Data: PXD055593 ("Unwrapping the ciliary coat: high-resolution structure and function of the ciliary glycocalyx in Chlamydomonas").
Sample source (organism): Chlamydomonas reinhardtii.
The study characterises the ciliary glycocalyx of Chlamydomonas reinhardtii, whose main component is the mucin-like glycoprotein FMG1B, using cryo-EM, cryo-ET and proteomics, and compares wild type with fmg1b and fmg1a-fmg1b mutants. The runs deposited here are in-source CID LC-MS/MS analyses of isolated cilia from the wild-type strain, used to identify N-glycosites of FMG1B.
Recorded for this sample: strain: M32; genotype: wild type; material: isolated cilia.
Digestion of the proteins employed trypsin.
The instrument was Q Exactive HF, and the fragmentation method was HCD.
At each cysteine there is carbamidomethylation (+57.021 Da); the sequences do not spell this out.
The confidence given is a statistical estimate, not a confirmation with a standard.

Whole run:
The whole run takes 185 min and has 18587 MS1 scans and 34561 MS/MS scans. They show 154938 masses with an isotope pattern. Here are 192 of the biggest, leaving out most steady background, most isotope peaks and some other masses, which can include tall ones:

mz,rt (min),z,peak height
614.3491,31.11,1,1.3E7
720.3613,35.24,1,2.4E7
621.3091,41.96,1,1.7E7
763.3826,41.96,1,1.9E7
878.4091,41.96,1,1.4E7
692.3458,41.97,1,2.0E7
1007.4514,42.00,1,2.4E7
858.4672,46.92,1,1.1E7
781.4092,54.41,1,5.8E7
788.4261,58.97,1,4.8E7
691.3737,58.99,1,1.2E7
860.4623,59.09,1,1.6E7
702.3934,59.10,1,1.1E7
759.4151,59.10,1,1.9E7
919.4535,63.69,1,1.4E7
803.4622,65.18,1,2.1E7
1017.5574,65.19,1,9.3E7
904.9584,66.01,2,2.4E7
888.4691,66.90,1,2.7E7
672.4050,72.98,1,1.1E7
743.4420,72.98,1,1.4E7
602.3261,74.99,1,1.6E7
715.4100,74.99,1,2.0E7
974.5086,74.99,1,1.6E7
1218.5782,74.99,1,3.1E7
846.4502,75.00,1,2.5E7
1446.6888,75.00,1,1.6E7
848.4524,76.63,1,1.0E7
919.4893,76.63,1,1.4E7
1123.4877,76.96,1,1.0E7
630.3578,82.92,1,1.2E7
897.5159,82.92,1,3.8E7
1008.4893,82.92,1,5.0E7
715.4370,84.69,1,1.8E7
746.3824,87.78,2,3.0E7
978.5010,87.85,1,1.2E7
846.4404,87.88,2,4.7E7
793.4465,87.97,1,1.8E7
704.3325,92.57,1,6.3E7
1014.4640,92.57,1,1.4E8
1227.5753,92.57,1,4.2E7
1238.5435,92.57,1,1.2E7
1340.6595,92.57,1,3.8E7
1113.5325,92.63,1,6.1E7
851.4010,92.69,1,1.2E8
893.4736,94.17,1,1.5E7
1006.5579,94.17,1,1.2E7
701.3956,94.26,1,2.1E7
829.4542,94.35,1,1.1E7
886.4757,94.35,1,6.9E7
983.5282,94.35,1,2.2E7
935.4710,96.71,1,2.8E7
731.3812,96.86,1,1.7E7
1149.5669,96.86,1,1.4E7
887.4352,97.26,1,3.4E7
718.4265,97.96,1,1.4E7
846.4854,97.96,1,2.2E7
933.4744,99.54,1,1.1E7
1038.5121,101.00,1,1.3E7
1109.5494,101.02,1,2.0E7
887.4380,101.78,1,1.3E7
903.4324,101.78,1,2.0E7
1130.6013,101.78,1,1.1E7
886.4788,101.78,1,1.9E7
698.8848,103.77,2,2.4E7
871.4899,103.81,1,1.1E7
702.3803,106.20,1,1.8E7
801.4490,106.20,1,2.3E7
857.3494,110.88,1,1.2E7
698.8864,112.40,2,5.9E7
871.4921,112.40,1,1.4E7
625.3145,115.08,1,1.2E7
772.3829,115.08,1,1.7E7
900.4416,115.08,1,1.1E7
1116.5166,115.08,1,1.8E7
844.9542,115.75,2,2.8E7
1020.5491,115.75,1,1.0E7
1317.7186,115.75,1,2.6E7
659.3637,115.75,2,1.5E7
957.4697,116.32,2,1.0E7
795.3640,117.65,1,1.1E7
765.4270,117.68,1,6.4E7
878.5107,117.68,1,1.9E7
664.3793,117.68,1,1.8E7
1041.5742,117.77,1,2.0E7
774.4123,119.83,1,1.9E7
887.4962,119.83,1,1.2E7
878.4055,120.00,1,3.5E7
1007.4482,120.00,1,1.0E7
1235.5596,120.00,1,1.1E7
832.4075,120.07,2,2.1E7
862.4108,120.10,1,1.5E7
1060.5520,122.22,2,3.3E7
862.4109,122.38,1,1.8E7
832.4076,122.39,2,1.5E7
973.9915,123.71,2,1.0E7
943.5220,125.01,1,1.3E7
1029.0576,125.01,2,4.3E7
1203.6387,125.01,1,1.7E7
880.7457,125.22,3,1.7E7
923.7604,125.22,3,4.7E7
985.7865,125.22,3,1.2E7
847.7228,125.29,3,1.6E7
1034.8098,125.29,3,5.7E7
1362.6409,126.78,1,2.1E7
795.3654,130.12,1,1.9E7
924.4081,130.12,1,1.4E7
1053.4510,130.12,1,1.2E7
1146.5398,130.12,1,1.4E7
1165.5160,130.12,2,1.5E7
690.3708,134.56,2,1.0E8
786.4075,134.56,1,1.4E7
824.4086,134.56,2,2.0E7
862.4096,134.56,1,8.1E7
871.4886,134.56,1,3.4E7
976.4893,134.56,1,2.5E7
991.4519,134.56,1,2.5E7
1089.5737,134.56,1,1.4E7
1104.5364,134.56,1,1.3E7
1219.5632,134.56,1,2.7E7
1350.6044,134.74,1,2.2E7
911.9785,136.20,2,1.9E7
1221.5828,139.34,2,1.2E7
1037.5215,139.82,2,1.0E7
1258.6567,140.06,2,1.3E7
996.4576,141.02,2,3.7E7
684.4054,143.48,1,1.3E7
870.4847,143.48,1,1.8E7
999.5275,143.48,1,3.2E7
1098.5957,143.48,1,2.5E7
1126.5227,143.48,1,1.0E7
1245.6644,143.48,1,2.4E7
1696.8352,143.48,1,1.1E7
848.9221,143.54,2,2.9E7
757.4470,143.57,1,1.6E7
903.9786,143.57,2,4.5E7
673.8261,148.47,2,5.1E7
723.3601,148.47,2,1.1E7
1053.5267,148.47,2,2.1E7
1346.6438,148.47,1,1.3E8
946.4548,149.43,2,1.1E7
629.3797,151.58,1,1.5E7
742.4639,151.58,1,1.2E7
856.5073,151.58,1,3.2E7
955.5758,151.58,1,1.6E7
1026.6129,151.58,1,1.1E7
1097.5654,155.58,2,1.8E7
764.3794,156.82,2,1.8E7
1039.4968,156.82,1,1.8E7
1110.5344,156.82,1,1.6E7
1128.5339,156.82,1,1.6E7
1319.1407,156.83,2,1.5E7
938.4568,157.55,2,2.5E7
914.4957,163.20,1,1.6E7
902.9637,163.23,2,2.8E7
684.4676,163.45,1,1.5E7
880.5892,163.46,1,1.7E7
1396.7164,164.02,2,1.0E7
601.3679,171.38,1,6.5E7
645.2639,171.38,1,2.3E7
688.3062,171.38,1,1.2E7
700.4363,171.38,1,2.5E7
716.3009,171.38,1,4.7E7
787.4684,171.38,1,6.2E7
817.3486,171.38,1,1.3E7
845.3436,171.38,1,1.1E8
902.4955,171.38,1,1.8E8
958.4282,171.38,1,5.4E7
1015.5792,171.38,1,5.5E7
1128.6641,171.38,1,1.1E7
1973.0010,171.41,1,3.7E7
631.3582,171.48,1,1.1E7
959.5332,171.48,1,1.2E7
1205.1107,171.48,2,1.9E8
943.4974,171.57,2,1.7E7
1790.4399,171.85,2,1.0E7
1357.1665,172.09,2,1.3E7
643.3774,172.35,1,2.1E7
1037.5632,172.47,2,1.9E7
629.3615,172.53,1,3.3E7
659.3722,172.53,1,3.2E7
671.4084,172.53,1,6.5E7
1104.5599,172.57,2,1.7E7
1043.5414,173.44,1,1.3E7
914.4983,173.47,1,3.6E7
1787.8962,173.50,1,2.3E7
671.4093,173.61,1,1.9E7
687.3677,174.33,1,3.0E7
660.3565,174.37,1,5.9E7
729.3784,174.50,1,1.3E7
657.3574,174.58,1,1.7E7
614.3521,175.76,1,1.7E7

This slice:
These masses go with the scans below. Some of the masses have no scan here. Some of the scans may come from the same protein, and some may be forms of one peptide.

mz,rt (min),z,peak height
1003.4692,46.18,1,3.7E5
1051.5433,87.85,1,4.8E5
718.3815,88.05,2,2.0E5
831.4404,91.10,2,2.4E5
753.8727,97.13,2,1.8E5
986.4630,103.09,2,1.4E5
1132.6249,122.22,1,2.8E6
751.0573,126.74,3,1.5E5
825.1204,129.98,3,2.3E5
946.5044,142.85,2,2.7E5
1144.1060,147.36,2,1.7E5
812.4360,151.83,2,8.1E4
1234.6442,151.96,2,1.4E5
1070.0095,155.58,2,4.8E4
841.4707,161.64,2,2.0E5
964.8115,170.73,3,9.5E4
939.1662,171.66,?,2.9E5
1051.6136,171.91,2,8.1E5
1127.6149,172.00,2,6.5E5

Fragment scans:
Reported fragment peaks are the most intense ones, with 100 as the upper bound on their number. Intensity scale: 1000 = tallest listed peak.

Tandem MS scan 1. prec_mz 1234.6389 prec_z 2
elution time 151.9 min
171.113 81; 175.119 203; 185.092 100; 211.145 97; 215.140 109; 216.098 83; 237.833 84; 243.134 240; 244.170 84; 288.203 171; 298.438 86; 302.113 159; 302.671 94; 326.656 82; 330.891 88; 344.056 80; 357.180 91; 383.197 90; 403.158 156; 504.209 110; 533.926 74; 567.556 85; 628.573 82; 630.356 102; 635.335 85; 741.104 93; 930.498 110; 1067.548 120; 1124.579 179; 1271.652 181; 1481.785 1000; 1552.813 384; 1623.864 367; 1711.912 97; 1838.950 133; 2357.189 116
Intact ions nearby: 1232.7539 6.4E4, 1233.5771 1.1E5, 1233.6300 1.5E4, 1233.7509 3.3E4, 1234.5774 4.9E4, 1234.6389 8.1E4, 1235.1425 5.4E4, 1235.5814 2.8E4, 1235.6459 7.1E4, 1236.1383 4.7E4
Fragment matches:
  171.113 int VA
  175.119 y1
  211.145 int PL
  215.140 a2
  243.134 b2
  302.113 int WD
  403.158 int TWD
  504.209 int TTWD
  630.356 y6
  930.498 y9
  1067.548 y10
  1124.579 y11
  1271.652 y12
  1481.785 y14
  1552.813 y15
  1623.864 y16
Suggested sequence: LETTWDVAAPLFGHTAQAAAIER 0.90

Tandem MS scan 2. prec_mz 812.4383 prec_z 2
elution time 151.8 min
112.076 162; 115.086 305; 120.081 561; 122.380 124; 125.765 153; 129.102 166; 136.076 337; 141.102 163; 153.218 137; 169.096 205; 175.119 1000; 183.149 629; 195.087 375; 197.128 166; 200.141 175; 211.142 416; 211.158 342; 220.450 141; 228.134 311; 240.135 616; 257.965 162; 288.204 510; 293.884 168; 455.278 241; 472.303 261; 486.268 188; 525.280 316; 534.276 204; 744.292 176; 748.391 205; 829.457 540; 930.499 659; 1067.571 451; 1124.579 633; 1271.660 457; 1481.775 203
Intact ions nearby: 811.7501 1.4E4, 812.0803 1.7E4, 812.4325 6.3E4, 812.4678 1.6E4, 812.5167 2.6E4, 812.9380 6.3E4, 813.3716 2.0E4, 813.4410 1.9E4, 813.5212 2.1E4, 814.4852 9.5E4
Relative to scan 1, the neutral mass is about 844.40 Da lighter. Recurring here: that scan's y1, y9, y10, y11, y12 and y14.
Fragment matches:
  115.086 a2
  120.081 F immonium
  141.102 int AP-CO
  169.096 int AP
  175.119 y1
  195.087 int GH
  240.135 b3
  525.280 y10-H2O++
  534.276 y10++
  829.457 y8
  930.499 y9
  1067.571 y10
  1124.579 y11
  1271.660 y12
  1481.775 y14
Suggested sequence: AAPLFGHTAQAAAIER 0.99

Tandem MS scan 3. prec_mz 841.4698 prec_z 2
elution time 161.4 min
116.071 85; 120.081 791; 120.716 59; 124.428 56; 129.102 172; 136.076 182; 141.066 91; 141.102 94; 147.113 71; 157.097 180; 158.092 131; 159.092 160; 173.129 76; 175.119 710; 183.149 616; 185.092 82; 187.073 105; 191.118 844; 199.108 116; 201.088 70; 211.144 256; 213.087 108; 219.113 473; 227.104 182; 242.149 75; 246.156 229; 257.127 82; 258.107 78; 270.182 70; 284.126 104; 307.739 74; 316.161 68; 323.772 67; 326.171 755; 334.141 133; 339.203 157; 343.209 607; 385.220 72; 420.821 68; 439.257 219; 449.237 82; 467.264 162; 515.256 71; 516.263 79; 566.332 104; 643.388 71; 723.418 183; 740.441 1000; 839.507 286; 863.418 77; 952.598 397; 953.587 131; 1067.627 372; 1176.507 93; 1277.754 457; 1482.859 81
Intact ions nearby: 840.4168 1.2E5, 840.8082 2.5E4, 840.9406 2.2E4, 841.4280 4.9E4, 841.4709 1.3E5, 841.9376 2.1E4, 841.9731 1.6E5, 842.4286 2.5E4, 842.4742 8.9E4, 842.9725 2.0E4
Fragment matches:
  120.081 F immonium
  158.092 y1-NH3
  175.119 y1
  183.149 int PI-CO
  185.092 int DP-CO
  187.073 int AD
  191.118 a2
  211.144 int PI
  213.087 int DP
  219.113 b2
  242.149 int LQ
  257.127 int QQ
  284.126 int ADP
  326.171 int DPI
  334.141 int FAD
  339.203 int PLQ
  385.220 y3-NH3
  439.257 int PIDL
  467.264 int PLQQ
  566.332 int PLQQV
  643.388 y5
  723.418 y6-NH3
  740.441 y6
  839.507 y7
  952.598 y8
  1067.627 y9
  1277.754 y11
Suggested sequence: AFADPIDLVPLQQVR 0.99

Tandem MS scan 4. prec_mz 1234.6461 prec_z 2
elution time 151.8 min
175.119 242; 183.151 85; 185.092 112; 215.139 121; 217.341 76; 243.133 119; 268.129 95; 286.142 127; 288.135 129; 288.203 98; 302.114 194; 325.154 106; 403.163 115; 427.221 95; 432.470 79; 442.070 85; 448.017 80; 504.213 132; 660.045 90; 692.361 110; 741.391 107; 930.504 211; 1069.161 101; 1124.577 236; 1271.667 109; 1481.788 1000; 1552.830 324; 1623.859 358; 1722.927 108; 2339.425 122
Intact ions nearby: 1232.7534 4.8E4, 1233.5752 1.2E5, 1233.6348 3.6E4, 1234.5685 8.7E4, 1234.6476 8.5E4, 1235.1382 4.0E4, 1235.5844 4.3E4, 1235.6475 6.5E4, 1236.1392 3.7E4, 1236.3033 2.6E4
Same precursor as scan 1 and at about the same time. Shared peaks include scan 1's b2, y1, y9, y11, y12, y14, y15 and y16.
Fragment matches:
  175.119 y1
  215.139 a2
  243.133 b2
  288.135 int TW
  302.114 int WD
  403.163 int TWD
  427.221 b4-H2O
  504.213 int TTWD
  741.391 y14++
  930.504 y9
  1124.577 y11
  1271.667 y12
  1481.788 y14
  1552.830 y15
  1623.859 y16
  1722.927 y17
Suggested sequence: LETTWDVAAPLFGHTAQAAAIER 0.90

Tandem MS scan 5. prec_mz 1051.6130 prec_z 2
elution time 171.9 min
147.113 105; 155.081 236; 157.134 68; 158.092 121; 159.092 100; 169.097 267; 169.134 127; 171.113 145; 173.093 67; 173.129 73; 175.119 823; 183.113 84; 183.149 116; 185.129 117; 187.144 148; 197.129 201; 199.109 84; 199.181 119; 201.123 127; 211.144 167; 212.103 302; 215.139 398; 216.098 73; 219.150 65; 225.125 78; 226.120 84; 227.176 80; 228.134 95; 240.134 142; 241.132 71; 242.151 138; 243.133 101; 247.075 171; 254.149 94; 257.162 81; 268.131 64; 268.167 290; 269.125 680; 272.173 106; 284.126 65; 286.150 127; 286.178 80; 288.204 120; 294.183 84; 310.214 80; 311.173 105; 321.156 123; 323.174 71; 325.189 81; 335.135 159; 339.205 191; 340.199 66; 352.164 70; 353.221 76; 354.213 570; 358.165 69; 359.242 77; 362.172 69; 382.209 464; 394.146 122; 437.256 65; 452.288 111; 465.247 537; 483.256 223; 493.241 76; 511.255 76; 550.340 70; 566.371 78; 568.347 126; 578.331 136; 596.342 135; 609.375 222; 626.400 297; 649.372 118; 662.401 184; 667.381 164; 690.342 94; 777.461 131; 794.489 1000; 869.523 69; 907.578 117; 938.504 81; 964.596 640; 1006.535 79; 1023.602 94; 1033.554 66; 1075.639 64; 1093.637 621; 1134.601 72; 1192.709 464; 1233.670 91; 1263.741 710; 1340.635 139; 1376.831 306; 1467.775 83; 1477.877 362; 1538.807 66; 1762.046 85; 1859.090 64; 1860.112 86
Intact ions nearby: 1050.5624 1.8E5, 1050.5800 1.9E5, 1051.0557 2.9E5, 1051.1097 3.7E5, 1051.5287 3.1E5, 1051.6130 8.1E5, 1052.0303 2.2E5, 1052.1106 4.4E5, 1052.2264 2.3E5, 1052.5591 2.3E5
Fragment matches:
  158.092 y1-NH3
  175.119 y1
  212.103 int PGG
  215.139 a2
  225.125 b2-H2O
  226.120 int APG
  228.134 int GGL
  242.151 int GLA
  243.133 b2
  268.167 int LPG
  269.125 int PGGG
  286.178 int TLA
  288.204 y2
  323.174 int PAPG
  325.189 int LPGG
  339.205 int GLPA
  359.242 y3
  382.209 int PGGGL
  452.288 int PGLAL
  483.256 a6
  493.241 b6-H2O
  511.255 b6
  609.375 y6-NH3
  626.400 y6
  777.461 y8-NH3
  794.489 y8
  907.578 y9
  964.596 y10
  1075.639 y11-H2O
  1093.637 y11
  1192.709 y12
  1263.741 y13
  1376.831 y14
  1477.877 y15
  1762.046 y19
  1859.090 y20
Suggested sequence: ELPGGGLTLAVEGLPAPGLALR via the M+1 peak 0.99

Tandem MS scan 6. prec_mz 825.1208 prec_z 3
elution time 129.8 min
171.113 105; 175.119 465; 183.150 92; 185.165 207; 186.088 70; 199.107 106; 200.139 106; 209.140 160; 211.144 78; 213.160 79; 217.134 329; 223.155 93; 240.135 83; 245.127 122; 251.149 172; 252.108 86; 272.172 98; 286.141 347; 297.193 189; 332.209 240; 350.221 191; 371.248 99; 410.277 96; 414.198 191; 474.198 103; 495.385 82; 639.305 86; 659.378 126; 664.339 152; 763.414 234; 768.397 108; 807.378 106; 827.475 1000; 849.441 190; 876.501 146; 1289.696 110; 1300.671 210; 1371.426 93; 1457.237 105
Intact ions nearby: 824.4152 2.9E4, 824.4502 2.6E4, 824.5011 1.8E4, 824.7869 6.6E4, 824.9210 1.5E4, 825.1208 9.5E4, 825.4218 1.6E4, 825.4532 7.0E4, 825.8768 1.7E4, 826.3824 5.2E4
Fragment matches:
  171.113 int GL
  175.119 y1
  183.150 int LP-CO
  185.165 int VL-CO
  186.088 int AN
  200.139 int AK
  211.144 int LP
  213.160 int VL
  217.134 int PF-CO
  223.155 int IH-CO
  245.127 int PF
  251.149 int IH
  286.141 b3
  297.193 int PAK
  350.221 int IHV
  410.277 int LPAK
  414.198 b4
  474.198 int PFND
  659.378 y6
  664.339 b6
  763.414 b7
  827.475 y8
  876.501 b8
  1300.671 y12
Suggested sequence: DGLQIHVLPAKPFNDPASANVIR via the M+1 peak 0.90

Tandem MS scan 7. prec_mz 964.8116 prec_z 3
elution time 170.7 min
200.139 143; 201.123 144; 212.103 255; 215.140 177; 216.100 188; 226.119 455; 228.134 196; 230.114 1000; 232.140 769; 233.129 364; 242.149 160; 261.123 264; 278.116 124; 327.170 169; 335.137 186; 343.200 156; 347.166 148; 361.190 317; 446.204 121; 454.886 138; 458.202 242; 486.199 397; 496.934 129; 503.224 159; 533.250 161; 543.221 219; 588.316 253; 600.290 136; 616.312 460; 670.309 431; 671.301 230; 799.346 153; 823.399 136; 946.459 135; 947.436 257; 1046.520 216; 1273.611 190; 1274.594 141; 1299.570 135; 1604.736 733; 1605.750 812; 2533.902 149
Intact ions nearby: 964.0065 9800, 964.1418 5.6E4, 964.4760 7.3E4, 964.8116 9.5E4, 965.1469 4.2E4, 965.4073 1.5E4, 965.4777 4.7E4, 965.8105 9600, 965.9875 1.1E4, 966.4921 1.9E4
Fragment matches:
  212.103 b2-H2O
  226.119 int PAG
  228.134 int GAV
  230.114 b2
  232.140 y2
  327.170 b3
  335.137 int GYN
  343.200 int ITGA
  347.166 y3
  361.190 int NVF
  446.204 int PYAN
  503.224 int PAGYN
  533.250 y4
  616.312 int PAGYNI
  670.309 y5
  799.346 y6
  1273.611 y23-H2O++
  1604.736 y13
  1605.750 y13 iso1
Suggested sequence: TQPAGYNIITGAVPYANNVFEHWDGR via the M+2 peak 0.85

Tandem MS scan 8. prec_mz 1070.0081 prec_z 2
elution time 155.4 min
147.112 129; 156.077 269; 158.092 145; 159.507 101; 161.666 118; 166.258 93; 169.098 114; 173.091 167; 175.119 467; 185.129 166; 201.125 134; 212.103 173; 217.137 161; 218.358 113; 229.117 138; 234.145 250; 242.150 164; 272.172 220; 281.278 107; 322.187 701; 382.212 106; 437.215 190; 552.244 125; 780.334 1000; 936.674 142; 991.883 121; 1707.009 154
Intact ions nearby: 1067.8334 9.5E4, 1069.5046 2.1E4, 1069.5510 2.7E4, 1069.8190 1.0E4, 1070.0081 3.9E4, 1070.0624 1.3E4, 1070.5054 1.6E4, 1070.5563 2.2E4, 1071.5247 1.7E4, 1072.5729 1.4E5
Fragment matches:
  158.092 y1-NH3
  173.091 b2
  175.119 y1
  185.129 int AL
  201.125 int ID-CO
  229.117 int ID
  242.150 int ALG
  322.187 y2
  437.215 y3
  552.244 y4
  780.334 y6
Suggested sequence: TALGAGFGGGGGGGLIDPMDDFR via the M+1 peak 0.90

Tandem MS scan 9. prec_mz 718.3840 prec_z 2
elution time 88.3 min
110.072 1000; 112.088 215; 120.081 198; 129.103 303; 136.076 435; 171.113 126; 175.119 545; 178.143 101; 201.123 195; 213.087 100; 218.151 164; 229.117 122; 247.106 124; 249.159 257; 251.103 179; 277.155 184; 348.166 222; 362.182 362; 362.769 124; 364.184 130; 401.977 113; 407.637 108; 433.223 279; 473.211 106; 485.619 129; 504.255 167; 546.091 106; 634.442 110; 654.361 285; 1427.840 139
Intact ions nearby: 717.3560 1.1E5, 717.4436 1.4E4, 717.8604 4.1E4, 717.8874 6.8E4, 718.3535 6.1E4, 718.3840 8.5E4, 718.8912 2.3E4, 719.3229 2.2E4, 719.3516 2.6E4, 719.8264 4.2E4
Fragment matches: no ion series assigned
Suggested sequence: unidentified

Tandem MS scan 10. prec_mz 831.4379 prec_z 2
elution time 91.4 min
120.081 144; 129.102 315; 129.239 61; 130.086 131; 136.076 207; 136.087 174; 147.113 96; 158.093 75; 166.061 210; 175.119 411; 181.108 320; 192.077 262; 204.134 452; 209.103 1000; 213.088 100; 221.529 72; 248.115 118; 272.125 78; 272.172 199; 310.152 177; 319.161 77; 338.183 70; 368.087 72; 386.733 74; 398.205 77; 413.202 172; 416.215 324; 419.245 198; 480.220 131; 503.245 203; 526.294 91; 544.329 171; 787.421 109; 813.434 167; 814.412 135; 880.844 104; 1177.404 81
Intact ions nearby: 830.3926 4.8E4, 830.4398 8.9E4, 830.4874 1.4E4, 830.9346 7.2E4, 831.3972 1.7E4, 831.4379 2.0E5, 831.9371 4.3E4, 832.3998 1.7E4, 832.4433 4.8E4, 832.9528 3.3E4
Fragment matches:
  129.102 y1-H2O
  130.086 y1-NH3
  136.076 Y immonium
  147.113 y1
  181.108 a2
  204.134 y2
  209.103 b2
  213.088 int PD
  310.152 b3
  319.161 y3
  398.205 y4-H2O
  413.202 int LSPD
  416.215 y4
  480.220 b5-H2O
  503.245 y5
Suggested sequence: AHTSTVYSVVLSPDGK via the M+1 peak 0.90

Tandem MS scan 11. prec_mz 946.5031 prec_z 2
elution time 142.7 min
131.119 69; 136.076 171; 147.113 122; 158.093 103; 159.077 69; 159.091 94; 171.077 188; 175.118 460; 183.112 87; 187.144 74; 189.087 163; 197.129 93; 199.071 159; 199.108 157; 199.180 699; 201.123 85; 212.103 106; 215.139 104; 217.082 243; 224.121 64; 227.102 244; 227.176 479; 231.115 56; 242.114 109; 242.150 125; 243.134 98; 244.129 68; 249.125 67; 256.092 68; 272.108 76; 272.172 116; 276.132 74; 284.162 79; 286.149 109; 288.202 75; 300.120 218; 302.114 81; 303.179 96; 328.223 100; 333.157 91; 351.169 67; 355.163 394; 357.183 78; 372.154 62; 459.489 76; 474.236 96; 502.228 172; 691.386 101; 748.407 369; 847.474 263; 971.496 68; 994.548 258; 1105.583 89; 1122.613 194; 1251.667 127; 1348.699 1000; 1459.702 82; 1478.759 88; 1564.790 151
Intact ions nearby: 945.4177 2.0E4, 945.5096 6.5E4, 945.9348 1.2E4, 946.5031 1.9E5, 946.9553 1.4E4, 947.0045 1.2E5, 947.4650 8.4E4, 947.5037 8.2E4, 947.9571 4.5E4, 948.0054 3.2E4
Fragment matches:
  158.093 y1-NH3
  171.077 int TS-H2O
  175.118 y1
  187.144 int LT-CO
  189.087 int TS
  197.129 int LT-H2O
  199.071 int SE-H2O
  199.108 int EP-CO
  199.180 a2
  215.139 int LT
  217.082 int SE
  227.102 int EP
  227.176 b2
  242.150 int QL
  276.132 int QF
  286.149 y2-NH3
  303.179 y2
  328.223 b3
  333.157 int GFQ
  355.163 int PEQ
  502.228 int PEQF
  691.386 y5
  748.407 y6
  847.474 y7
  994.548 y8
  1105.583 y9-NH3
  1122.613 y9
  1251.667 y10
  1348.699 b12
  1459.702 b13-NH3
  1564.790 y13
Suggested sequence: LLTSEPEQFVGFQLQR 0.99

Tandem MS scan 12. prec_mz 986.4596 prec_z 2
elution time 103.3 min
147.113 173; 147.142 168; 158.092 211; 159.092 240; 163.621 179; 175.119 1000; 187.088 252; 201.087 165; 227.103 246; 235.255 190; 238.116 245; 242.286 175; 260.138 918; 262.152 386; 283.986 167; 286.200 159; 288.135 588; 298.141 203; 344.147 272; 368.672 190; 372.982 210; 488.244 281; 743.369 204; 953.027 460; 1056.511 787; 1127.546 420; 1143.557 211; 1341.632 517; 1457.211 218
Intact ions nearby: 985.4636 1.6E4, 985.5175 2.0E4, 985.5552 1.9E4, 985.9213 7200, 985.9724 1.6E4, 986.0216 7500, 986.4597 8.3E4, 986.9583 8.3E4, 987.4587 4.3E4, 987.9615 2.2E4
Fragment matches:
  158.092 y1-NH3
  159.092 W immonium
  175.119 y1
  227.103 int PE
  260.138 a2
  262.152 y2
  288.135 b2
  344.147 int DDI
  488.244 y4
  743.369 y7
  1056.511 y12
  1127.546 y13
  1341.632 y15
Suggested sequence: TWDDIDVAGGAAGGPTPESR 0.90

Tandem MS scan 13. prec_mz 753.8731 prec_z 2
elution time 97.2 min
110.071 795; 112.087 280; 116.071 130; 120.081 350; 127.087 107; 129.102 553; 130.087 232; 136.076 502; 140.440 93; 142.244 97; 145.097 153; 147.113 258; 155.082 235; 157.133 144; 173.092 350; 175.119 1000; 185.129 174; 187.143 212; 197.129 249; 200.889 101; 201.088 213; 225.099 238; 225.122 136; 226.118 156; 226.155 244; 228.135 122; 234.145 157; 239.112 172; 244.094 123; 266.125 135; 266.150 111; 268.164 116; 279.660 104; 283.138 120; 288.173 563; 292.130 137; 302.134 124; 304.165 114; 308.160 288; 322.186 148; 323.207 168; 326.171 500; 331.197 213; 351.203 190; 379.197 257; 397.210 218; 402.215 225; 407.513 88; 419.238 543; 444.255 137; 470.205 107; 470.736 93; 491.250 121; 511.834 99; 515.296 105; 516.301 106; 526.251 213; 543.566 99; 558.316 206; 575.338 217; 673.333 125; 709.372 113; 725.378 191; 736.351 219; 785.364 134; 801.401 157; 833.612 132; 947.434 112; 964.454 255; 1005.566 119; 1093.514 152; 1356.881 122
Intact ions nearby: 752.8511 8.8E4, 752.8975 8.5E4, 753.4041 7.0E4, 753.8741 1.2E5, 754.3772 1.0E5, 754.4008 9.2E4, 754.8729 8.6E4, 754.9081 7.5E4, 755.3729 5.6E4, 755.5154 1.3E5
Fragment matches:
  112.087 R-NH3 immonium
  120.081 F immonium
  136.076 Y immonium
  175.119 y1
  197.129 a2
  225.122 b2
  302.134 int TAE
  308.160 b3-H2O
  322.186 y2
  326.171 b3
  379.197 b4-H2O
  397.210 b4
  402.215 y3-NH3
  419.238 y3
  491.250 y7++
  526.251 b5
  558.316 y4-NH3
  575.338 y4
  673.333 y5-NH3
  801.401 y6-NH3
  964.454 y7-NH3
  1093.514 y8-NH3
Suggested sequence: [Gln->pyro-Glu]-QLTAEYQDRPFR 0.99

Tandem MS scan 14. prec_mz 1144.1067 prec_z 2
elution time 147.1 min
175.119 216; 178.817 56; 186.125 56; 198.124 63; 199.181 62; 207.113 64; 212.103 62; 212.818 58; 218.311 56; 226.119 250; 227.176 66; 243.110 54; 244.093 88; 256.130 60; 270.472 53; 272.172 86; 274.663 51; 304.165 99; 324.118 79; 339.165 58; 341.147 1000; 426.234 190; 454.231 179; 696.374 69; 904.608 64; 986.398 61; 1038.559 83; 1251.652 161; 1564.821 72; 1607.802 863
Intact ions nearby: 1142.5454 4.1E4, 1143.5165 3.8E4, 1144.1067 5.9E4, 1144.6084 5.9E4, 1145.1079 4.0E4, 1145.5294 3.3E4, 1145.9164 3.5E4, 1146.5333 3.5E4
Fragment matches:
  175.119 y1
  199.181 a2
  227.176 b2
  244.093 int GDA
  341.147 int PQD
  454.231 int LPQD
  696.374 y6
  1038.559 y10
  1607.802 y17
Suggested sequence: LLPQDIPSGDAAATAAVFTTATR 0.90

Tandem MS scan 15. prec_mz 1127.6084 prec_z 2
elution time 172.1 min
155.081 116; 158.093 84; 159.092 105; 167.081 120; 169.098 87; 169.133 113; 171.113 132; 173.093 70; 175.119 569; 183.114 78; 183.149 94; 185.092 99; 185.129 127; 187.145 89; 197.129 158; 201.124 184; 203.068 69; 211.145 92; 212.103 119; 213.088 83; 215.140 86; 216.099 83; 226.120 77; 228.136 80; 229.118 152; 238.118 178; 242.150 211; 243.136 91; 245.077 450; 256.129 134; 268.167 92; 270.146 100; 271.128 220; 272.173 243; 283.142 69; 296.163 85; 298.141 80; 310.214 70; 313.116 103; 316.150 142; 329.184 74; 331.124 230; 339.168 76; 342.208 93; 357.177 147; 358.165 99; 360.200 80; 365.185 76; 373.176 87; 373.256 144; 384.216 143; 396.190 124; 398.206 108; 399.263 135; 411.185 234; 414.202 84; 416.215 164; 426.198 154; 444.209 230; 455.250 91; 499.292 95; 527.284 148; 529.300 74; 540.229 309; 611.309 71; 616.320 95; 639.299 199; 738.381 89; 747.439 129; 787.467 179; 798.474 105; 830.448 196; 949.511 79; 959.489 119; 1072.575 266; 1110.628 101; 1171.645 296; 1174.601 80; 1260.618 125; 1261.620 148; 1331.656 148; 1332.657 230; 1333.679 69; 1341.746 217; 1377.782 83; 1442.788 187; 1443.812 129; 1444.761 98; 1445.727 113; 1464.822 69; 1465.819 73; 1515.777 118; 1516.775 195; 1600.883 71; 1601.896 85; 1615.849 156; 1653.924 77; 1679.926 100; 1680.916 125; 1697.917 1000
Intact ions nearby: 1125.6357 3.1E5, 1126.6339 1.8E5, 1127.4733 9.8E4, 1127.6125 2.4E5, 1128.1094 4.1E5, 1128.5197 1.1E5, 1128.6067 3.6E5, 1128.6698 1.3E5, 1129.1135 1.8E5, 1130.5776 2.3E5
Fragment matches:
  158.093 y1-NH3
  175.119 y1
  203.068 b2
  238.118 int PSA-H2O
  242.150 int IAG
  256.129 int PSA
  268.167 int GLP
  298.141 b3-H2O
  316.150 b3
  357.177 int DIAG
  360.200 y3
  416.215 a5
  426.198 b5-H2O
  444.209 b5
  527.284 int PSATGI
  616.320 y5
  830.448 y7
  959.489 y8
  1072.575 y9
  1171.645 y10
  1341.746 y12
  1442.788 y13
  1697.917 y16
Suggested sequence: SDIAGLPSATGIVLETIQQANR 0.99

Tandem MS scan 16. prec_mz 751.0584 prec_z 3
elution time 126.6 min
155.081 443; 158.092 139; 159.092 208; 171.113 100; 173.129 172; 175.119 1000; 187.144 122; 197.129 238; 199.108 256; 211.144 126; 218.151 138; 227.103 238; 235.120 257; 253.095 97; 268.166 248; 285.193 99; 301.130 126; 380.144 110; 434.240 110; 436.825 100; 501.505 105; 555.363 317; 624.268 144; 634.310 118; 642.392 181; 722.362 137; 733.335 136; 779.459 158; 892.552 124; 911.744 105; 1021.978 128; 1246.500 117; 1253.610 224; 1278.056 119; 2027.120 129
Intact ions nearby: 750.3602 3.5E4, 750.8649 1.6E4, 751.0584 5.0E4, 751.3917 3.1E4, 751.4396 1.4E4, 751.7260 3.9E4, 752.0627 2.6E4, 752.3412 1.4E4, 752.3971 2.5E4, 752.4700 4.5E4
Fragment matches:
  155.081 b2
  158.092 y1-NH3
  175.119 y1
  268.166 b3
  555.363 y5
  642.392 y6
  779.459 y7
  892.552 y8
Suggested sequence: PGIQPHDEAEDGILHSPAVLR 0.90

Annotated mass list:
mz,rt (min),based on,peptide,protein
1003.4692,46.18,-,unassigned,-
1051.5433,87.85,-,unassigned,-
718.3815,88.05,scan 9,unassigned,-
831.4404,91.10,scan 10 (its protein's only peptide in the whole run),AHTSTVYSVVLSPDGK via the M+1 peak,Uncharacterized protein (A0A2K3D611) (rests on one peptide)
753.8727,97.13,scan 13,[Gln->pyro-Glu]-QLTAEYQDRPFR,EF-hand domain-containing protein (A0A2K3CSY2)
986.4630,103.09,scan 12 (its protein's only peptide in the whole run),TWDDIDVAGGAAGGPTPESR,UBX domain-containing protein (A0A2K3DQG3) (rests on one peptide)
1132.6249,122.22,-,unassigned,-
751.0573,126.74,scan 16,PGIQPHDEAEDGILHSPAVLR,EF-hand domain-containing protein (A0A2K3CXT1)
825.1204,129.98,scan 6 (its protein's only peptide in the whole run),DGLQIHVLPAKPFNDPASANVIR via the M+1 peak,UBX domain-containing protein (A0A2K3DQG3) (rests on one peptide)
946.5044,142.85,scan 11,LLTSEPEQFVGFQLQR,EF-hand domain-containing protein (A0A2K3CSY2)
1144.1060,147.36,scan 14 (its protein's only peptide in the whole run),LLPQDIPSGDAAATAAVFTTATR,Uncharacterized protein (A0A2K3DFJ1) (rests on one peptide)
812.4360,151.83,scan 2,AAPLFGHTAQAAAIER,EF-hand domain-containing protein (A0A2K3CXT1)
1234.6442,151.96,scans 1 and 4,LETTWDVAAPLFGHTAQAAAIER,EF-hand domain-containing protein (A0A2K3CXT1)
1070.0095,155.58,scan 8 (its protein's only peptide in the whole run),TALGAGFGGGGGGGLIDPMDDFR via the M+1 peak,Uncharacterized protein (A0A2K3DEV7) (rests on one peptide)
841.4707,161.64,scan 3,AFADPIDLVPLQQVR,EF-hand domain-containing protein (A0A2K3CSY2)
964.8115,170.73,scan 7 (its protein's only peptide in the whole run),TQPAGYNIITGAVPYANNVFEHWDGR via the M+2 peak,Uncharacterized protein (A0A2K3DFJ1) (rests on one peptide)
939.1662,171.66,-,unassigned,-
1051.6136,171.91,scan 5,ELPGGGLTLAVEGLPAPGLALR via the M+1 peak,EF-hand domain-containing protein (A0A2K3CXT1)
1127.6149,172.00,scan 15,SDIAGLPSATGIVLETIQQANR,Uncharacterized protein (A0A2K3E6T1)

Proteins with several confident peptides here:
- Scans 1, 2, 4, 5 and 16: 4 peptides of EF-hand domain-containing protein (CHLRE_14g618750v5, A0A2K3CXT1). These scans cover residues 504-526, 792-813 and 828-848 of its 1138 residues.
- Scans 3, 11 and 13: 3 peptides of EF-hand domain-containing protein (CHLRE_16g652400v5, A0A2K3CSY2). These scans cover residues 913-928, 2356-2370 and 2390-2401 of its 2863 residues.
- Scans 6 and 12: 2 peptides of UBX domain-containing protein (CHLRE_06g293900v5, A0A2K3DQG3). These scans cover residues 419-441 and 505-524 of its 684 residues.
- Scans 7 and 14: 2 peptides of Uncharacterized protein (CHLRE_09g409600v5, A0A2K3DFJ1). These scans cover residues 203-225 and 247-272 of its 278 residues.